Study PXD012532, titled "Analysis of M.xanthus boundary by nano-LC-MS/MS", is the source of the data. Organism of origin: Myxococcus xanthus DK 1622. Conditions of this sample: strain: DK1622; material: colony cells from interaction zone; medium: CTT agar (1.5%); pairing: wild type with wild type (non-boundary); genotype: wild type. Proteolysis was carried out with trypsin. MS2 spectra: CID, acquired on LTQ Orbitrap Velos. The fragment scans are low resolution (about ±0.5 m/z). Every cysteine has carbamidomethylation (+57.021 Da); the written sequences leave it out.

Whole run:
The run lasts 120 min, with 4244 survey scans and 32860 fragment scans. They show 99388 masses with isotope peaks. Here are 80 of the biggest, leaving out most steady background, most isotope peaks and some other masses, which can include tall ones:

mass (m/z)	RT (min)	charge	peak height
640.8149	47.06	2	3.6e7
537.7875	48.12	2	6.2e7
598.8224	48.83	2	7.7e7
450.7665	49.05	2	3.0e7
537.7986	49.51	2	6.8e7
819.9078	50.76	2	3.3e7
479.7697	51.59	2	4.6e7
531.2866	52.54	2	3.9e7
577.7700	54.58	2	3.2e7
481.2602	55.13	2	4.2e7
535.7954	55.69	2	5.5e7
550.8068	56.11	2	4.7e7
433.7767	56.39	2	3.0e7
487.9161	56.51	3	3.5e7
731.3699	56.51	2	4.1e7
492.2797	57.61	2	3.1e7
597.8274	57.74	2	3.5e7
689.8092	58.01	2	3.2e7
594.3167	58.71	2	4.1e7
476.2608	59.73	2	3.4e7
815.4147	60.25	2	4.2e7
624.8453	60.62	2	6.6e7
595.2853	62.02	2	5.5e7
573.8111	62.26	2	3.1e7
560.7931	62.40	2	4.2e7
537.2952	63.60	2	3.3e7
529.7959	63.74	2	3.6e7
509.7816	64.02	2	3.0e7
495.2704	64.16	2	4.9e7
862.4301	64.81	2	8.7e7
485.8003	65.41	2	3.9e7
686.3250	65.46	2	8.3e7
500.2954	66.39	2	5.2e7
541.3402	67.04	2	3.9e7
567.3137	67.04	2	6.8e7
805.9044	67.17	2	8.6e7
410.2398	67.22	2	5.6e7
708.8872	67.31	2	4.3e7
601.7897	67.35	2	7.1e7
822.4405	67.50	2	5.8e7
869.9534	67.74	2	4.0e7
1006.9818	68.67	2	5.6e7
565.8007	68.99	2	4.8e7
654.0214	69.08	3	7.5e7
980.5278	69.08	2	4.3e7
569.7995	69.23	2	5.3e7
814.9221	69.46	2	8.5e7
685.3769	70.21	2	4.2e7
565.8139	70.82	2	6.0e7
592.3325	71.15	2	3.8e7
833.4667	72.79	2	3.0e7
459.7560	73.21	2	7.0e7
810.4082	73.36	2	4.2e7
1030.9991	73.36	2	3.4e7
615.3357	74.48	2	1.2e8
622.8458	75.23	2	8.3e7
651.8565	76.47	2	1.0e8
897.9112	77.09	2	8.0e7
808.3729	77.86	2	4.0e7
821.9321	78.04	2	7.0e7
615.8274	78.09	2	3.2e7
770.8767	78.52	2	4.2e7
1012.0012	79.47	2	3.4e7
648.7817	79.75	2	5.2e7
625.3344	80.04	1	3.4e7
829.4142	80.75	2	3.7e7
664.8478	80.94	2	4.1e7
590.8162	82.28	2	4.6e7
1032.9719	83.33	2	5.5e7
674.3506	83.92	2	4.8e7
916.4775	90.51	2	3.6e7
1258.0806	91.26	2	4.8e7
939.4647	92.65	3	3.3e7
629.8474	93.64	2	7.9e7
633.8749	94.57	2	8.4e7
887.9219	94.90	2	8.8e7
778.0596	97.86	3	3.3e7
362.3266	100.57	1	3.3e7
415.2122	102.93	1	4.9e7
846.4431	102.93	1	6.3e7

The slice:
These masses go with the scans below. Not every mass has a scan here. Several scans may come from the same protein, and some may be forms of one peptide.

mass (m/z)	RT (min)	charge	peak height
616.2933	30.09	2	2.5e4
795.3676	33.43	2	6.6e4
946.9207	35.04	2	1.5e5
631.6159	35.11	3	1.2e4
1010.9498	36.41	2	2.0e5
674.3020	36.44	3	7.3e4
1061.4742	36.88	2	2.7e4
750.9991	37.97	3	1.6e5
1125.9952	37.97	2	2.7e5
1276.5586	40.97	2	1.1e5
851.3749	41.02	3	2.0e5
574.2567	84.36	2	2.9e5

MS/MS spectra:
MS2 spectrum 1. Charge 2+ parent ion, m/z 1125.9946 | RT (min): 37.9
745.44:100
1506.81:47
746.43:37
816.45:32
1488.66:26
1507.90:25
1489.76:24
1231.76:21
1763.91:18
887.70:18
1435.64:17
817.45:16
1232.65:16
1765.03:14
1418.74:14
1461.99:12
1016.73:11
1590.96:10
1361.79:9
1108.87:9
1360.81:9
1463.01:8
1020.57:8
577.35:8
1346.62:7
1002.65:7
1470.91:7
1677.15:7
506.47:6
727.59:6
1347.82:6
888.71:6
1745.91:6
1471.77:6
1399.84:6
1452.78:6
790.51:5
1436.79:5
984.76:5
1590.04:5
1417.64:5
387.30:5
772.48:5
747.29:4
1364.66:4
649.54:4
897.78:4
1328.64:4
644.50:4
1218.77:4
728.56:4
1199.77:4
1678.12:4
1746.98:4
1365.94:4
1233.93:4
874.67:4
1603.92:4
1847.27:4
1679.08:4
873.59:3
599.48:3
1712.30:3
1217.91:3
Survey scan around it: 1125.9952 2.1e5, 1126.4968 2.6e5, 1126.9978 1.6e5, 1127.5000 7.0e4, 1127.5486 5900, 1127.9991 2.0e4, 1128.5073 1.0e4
Annotation: 745.44 [y7], 1506.81 [b16], 746.43 [y7 13C], 816.45 [y8], 1488.66 [b16-H2O], 1507.90 [b16 13C], 1231.76 [y12], 1763.91 [y18], 887.70 [y9], 1435.64 [b15], 817.45 [y8 13C], 1232.65 [y12 13C], 1765.03 [y18 13C], 1418.74 [b15-NH3], 1461.99 [y14], 1016.73 [y10], 1361.79 [y13 13C], 1360.81 [y13], 1463.01 [y14 13C], 1020.57 [b11], 577.35 [y5], 1346.62 [b14-H2O], 1002.65 [b11-H2O], 506.47 [y4], 727.59 [y7-H2O], 888.71 [y9 13C], 790.51 [b9], 1436.79 [b15 13C], 1590.04 [y16], 1417.64 [b15-H2O], 387.30 [y3-H2O], 772.48 [b9-H2O], 1364.66 [b14], 644.50 [b7-H2O], 1218.77 [b13-NH3], 1603.92 [b17]
Hits:
1. ETGAESSGATESQEAAPAATEEK	confident

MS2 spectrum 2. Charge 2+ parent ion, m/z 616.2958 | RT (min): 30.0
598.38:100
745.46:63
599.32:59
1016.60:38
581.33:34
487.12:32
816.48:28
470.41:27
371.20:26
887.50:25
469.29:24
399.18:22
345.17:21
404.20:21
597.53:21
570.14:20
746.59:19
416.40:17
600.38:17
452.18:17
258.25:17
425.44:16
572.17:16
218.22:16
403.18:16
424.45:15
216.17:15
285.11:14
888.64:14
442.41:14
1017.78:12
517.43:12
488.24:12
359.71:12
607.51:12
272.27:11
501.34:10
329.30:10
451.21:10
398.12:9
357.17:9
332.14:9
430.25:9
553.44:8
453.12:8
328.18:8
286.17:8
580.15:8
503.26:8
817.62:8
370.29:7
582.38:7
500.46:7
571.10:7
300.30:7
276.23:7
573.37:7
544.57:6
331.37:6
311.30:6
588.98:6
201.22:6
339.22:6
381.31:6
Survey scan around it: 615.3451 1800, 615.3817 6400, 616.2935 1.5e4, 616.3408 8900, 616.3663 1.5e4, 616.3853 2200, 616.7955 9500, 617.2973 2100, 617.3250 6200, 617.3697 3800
Compared with scan 1, this peptide measures about 1019.40 Da lighter. Shared peaks include that scan's y7, y8, y9 and y10. Shifted by that mass: scan 1's b14 to 345.17 (b3 here), b16 to 487.12 (b5 here).
Annotation: 745.46 [y7], 1016.60 [y10], 487.12 [b5], 816.48 [y8], 887.50 [y9], 469.29 [b5-H2O], 399.18 [b4-NH3], 345.17 [b3], 746.59 [y7 13C], 258.25 [y2-H2O], 216.17 [b2], 888.64 [y9 13C], 1017.78 [y10 13C], 488.24 [b5 13C], 607.51 [precursor-H2O²⁺], 328.18 [b3-NH3], 817.62 [y8 13C], 276.23 [y2]
Hits:
1. SQEAAPAATEEK	probable

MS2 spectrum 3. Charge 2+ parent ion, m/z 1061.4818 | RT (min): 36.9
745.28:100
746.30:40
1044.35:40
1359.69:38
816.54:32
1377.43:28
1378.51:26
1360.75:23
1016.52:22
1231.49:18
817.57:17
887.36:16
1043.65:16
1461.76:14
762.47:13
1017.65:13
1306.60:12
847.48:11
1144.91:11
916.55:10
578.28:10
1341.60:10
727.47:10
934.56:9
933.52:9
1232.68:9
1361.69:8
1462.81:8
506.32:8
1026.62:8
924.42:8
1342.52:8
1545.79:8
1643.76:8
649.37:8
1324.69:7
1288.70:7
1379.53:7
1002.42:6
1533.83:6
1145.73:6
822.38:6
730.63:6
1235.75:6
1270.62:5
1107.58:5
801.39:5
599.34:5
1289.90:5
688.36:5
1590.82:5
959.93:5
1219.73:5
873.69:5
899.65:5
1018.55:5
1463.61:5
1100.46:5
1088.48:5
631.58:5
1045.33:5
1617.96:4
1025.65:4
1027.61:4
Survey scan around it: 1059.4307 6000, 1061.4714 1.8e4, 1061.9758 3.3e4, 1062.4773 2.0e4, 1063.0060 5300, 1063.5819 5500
Compared with scan 1, this peptide measures about 129.03 Da lighter. The peaks in common include scan 1's y4, y7, y8, y9, y10, y12 and y14. Shifted by that mass: scan 1's b14 to 1235.75 (b13 here), b15 to 1306.60 (b14 here), b16 to 1377.43 (b15 here).
Annotation: 745.28 [y7], 746.30 [y7 13C], 1359.69 [b15-H2O], 816.54 [y8], 1377.43 [b15], 1378.51 [b15 13C], 1016.52 [y10], 1231.49 [y12], 817.57 [y8 13C], 887.36 [y9], 1461.76 [y14], 762.47 [b9], 1017.65 [y10 13C], 1306.60 [b14], 727.47 [y7-H2O], 1232.68 [y12 13C], 1462.81 [y14 13C], 506.32 [y4], 1545.79 [b17], 1288.70 [b14-H2O], 1235.75 [b13], 1289.90 [b14-H2O 13C], 1088.48 [b12-H2O]
Hits:
1. TGAESSGATESQEAAPAATEEK	probable

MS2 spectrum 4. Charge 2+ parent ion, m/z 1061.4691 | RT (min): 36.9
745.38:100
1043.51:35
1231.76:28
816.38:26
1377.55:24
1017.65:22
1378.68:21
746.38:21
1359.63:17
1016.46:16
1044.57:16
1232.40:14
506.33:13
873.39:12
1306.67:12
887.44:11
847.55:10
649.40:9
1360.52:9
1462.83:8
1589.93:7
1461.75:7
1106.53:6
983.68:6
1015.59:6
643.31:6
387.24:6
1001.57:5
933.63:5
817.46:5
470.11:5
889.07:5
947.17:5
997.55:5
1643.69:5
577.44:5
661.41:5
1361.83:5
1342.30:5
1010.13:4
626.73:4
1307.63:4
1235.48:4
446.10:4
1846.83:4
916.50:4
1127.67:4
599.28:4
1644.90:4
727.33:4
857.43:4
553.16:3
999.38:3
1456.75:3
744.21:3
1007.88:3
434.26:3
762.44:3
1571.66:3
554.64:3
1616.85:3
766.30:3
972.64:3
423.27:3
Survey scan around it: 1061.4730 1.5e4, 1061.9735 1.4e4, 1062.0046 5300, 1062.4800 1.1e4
The same precursor as scan 3 and at about the same time. The peaks in common include that scan's b15, y4, y7, y8, y9, y10, y12 and y14.
Annotation: 745.38 [y7], 1231.76 [y12], 816.38 [y8], 1377.55 [b15], 1378.68 [b15 13C], 746.38 [y7 13C], 1359.63 [b15-H2O], 1016.46 [y10], 506.33 [y4], 873.39 [b10-H2O], 1306.67 [b14], 887.44 [y9], 1589.93 [y16], 1461.75 [y14], 1106.53 [b12], 643.31 [b8-H2O], 387.24 [y3-H2O], 817.46 [y8 13C], 947.17 [y19²⁺], 577.44 [y5], 661.41 [b8], 1307.63 [b14 13C], 1235.48 [b13], 446.10 [b5], 1846.83 [b20], 1127.67 [y11-NH3], 727.33 [y7-H2O], 999.38 [y10-NH3], 1456.75 [b16-H2O], 744.21 [b9-H2O], 762.44 [b9], 1571.66 [y16-H2O], 1616.85 [b18]
Hits:
1. TGAESSGATESQEAAPAATEEK	confident

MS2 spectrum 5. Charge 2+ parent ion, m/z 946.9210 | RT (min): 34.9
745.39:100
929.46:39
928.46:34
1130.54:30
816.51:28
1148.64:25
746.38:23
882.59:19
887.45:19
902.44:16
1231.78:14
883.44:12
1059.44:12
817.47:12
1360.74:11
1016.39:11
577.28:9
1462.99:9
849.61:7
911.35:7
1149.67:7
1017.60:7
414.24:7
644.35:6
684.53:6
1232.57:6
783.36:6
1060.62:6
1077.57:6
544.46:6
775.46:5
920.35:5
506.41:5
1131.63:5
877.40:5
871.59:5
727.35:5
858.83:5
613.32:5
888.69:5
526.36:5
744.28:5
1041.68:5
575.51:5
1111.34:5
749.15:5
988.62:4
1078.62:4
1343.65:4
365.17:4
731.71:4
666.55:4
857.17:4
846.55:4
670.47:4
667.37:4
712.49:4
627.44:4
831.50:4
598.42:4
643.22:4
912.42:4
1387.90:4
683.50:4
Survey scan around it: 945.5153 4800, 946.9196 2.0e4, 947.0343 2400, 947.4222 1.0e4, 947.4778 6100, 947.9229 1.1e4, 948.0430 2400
Relative to scan 4, this peptide measures about 229.10 Da lighter. Recurring here: scan 4's y4, y5, y7, y8, y9, y10 and y12. Shifted by that mass: scan 4's b12 to 877.40 (b9 here), b14 to 1077.57 (b11 here), b15 to 1148.64 (b12 here), y16 to 1360.74 (y13 here).
Annotation: 745.39 [y7], 1130.54 [b12-H2O], 816.51 [y8], 1148.64 [b12], 746.38 [y7 13C], 882.59 [y18²⁺], 887.45 [y9], 1231.78 [y12], 1059.44 [b11-H2O], 817.47 [y8 13C], 1360.74 [y13], 1016.39 [y10], 577.28 [y5], 1149.67 [b12 13C], 414.24 [b5-H2O], 644.35 [b7-H2O], 1060.62 [b11-H2O 13C], 1077.57 [b11], 506.41 [y4], 877.40 [b9], 727.35 [y7-H2O], 749.15 [b8], 1078.62 [b11 13C], 1343.65 [y13-NH3]
Hits:
1. ESSGATESQEAAPAATEEK	confident

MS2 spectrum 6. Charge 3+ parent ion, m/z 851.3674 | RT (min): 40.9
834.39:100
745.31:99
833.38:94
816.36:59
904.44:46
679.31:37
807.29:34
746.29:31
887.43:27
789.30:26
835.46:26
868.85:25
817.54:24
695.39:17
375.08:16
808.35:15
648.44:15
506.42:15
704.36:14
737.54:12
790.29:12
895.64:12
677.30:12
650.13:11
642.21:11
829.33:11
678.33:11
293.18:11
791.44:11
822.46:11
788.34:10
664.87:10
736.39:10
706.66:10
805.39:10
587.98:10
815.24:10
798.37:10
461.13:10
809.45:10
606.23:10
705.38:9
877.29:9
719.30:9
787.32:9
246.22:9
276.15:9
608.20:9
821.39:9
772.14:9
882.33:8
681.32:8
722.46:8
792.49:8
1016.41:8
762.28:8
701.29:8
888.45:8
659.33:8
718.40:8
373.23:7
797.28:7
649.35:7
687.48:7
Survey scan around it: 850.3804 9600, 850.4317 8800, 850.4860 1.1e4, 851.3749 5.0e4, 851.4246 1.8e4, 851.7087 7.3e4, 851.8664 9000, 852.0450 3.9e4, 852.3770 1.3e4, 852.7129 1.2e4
Compared with scan 1, this peptide measures about 301.11 Da heavier. Shared peaks include scan 1's y7, y8, y9 and y10.
Annotation: 745.31 [y7], 833.38 [b17²⁺], 816.36 [y8], 904.44 [b19²⁺], 746.29 [y7 13C], 887.43 [y9], 789.30 [b8], 868.85 [b18²⁺], 817.54 [y8 13C], 648.44 [y6], 790.29 [b8 13C], 642.21 [b7-H2O], 798.37 [y8-H2O], 276.15 [y2], 882.33 [y18²⁺], 1016.41 [y10], 888.45 [y9 13C], 373.23 [y7²⁺], 649.35 [y6 13C]
Hits:
1. TAEETGAESSGATESQEAAPAATEEK	probable

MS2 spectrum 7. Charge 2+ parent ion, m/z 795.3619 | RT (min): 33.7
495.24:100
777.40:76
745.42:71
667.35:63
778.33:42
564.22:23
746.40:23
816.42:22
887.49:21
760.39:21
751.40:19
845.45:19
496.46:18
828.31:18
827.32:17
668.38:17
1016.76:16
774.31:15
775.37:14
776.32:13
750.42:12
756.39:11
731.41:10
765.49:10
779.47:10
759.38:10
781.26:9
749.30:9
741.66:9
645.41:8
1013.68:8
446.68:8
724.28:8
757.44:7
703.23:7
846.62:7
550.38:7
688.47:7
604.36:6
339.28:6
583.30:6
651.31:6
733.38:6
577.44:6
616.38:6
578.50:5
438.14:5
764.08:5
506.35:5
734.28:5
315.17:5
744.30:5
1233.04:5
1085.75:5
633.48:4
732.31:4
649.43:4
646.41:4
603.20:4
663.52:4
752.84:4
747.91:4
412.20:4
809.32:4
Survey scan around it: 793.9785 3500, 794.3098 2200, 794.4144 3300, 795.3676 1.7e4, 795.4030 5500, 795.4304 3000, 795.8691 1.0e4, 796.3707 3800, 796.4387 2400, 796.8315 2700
Relative to scan 5, this peptide measures about 303.12 Da lighter. Shared peaks include scan 5's y4, y5, y7, y8 and y9. Moved by the same mass, divided by the ion's charge: that scan's b11 to 774.31 (b8 here), b12 to 845.45 (b9 here), y18²⁺ to 731.41 (y14²⁺ here).
Annotation: 745.42 [y7], 746.40 [y7 13C], 816.42 [y8], 887.49 [y9], 845.45 [b9], 828.31 [b9-NH3], 827.32 [b9-H2O], 774.31 [b8], 756.39 [b8-H2O], 731.41 [y14²⁺], 703.23 [b7], 846.62 [b9 13C], 577.44 [y5], 616.38 [y12²⁺], 506.35 [y4]
Hits:
1. GATESQEAAPAATEEK	confident

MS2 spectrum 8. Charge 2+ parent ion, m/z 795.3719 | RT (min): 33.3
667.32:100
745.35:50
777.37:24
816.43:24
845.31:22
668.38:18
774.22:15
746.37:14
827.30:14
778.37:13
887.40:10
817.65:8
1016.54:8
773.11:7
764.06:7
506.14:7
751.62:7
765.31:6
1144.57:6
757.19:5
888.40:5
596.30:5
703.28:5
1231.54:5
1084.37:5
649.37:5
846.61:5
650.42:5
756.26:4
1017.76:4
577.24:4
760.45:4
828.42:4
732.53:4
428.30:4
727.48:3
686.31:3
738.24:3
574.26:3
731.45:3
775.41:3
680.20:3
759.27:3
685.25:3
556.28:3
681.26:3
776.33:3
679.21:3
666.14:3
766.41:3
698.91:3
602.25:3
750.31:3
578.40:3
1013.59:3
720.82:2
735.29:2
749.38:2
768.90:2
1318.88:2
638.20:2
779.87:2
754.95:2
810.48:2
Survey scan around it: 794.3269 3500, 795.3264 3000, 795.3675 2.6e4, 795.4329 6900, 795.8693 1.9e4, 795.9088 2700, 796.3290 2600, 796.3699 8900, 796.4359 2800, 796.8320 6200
Same precursor as scan 7 and at about the same time. Shared peaks include scan 7's b7, b8, b9, y4, y5, y7, y8 and y9.
Annotation: 745.35 [y7], 816.43 [y8], 845.31 [b9], 774.22 [b8], 746.37 [y7 13C], 827.30 [b9-H2O], 887.40 [y9], 1016.54 [y10], 506.14 [y4], 1144.57 [y11], 757.19 [b8-NH3], 888.40 [y9 13C], 703.28 [b7], 1231.54 [y12], 1084.37 [b12], 756.26 [b8-H2O], 577.24 [y5], 686.31 [b7-NH3], 574.26 [b6], 775.41 [b8 13C], 685.25 [b7-H2O], 556.28 [b6-H2O], 1013.59 [b11]
Hits:
1. GATESQEAAPAATEEK	confident

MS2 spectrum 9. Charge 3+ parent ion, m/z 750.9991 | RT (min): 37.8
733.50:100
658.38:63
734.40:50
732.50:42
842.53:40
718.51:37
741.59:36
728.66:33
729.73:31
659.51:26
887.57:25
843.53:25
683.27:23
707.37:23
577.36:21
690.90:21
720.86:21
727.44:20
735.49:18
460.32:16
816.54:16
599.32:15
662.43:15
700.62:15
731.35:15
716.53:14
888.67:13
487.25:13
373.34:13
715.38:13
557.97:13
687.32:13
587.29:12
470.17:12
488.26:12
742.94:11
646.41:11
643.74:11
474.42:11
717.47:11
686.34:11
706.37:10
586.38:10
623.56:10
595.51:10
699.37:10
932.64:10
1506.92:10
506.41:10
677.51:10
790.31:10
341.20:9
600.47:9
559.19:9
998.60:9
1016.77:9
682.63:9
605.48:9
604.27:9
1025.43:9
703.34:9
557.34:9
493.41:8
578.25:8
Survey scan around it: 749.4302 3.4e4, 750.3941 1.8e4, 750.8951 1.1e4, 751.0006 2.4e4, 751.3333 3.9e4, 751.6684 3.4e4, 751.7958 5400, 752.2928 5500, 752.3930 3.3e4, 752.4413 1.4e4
Same neutral mass as scan 1, in a different charge state and at about the same time. Shared peaks include scan 1's b9, y4, y5, y8, y9 and y10.
Annotation: 718.51 [b15²⁺], 887.57 [y9], 683.27 [b14²⁺], 577.36 [y5], 727.44 [y7-H2O], 460.32 [a5], 816.54 [y8], 662.43 [b7], 731.35 [y14²⁺], 888.67 [y9 13C], 373.34 [y7²⁺], 506.41 [y4], 790.31 [b9], 341.20 [b4-H2O], 998.60 [y10-H2O], 1016.77 [y10], 557.34 [b6-H2O], 578.25 [y5 13C]
Hits:
1. ETGAESSGATESQEAAPAATEEK	probable

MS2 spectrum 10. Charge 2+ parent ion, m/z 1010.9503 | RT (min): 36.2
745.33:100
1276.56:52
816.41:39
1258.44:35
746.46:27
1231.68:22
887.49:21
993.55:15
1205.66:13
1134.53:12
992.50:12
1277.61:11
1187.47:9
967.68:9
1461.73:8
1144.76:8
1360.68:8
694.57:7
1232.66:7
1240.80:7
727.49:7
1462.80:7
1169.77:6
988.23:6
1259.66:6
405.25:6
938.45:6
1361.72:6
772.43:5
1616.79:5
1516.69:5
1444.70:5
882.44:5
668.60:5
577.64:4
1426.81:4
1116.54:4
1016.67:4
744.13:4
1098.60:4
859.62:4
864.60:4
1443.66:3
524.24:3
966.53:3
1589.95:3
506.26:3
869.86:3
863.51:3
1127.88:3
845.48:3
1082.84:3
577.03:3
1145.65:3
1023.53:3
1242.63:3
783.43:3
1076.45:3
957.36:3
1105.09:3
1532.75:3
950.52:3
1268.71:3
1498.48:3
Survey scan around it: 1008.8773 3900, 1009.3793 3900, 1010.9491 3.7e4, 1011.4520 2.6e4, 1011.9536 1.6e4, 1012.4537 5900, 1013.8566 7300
Compared with scan 4, the neutral mass is about 101.04 Da lighter. Shared peaks include that scan's y4, y7, y8, y9, y10, y12 and y14. Moved by the same mass: scan 4's b13 to 1134.53 (b12 here), b14 to 1205.66 (b13 here), b15 to 1276.56 (b14 here).
Annotation: 745.33 [y7], 1276.56 [b14], 816.41 [y8], 1258.44 [b14-H2O], 746.46 [y7 13C], 1231.68 [y12], 887.49 [y9], 1205.66 [b13], 1134.53 [b12], 1277.61 [b14 13C], 1187.47 [b13-H2O], 1461.73 [y14], 1360.68 [y13], 1232.66 [y12 13C], 727.49 [y7-H2O], 1462.80 [y14 13C], 405.25 [y3], 1361.72 [y13 13C], 772.43 [b9-H2O], 1616.79 [b18], 882.44 [y18²⁺], 1116.54 [b12-H2O], 1016.67 [y10], 1443.66 [y14-H2O], 506.26 [y4], 1532.75 [y15]
Hits:
1. GAESSGATESQEAAPAATEEK	confident

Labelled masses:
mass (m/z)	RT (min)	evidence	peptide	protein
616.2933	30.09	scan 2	SQEAAPAATEEK	Lipoprotein (Q1D2L1)
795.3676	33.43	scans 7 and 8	GATESQEAAPAATEEK	Lipoprotein (Q1D2L1)
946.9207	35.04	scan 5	ESSGATESQEAAPAATEEK	Lipoprotein (Q1D2L1)
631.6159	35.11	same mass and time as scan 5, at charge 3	ESSGATESQEAAPAATEEK	Lipoprotein (Q1D2L1)
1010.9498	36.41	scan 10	GAESSGATESQEAAPAATEEK	Lipoprotein (Q1D2L1)
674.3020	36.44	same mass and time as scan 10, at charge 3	GAESSGATESQEAAPAATEEK	Lipoprotein (Q1D2L1)
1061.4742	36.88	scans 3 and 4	TGAESSGATESQEAAPAATEEK	Lipoprotein (Q1D2L1)
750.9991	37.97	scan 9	ETGAESSGATESQEAAPAATEEK	Lipoprotein (Q1D2L1)
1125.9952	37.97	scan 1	ETGAESSGATESQEAAPAATEEK	Lipoprotein (Q1D2L1)
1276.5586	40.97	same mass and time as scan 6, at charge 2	TAEETGAESSGATESQEAAPAATEEK	Lipoprotein (Q1D2L1)
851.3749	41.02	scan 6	TAEETGAESSGATESQEAAPAATEEK	Lipoprotein (Q1D2L1)
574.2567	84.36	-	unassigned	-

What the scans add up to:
- Scans 1, 2, 3, 4, 5, 6, 7, 8, 9 and 10: 7 peptides of Lipoprotein (MXAN_4956, Q1D2L1). These scans cover residues 53-78 of its 100 residues.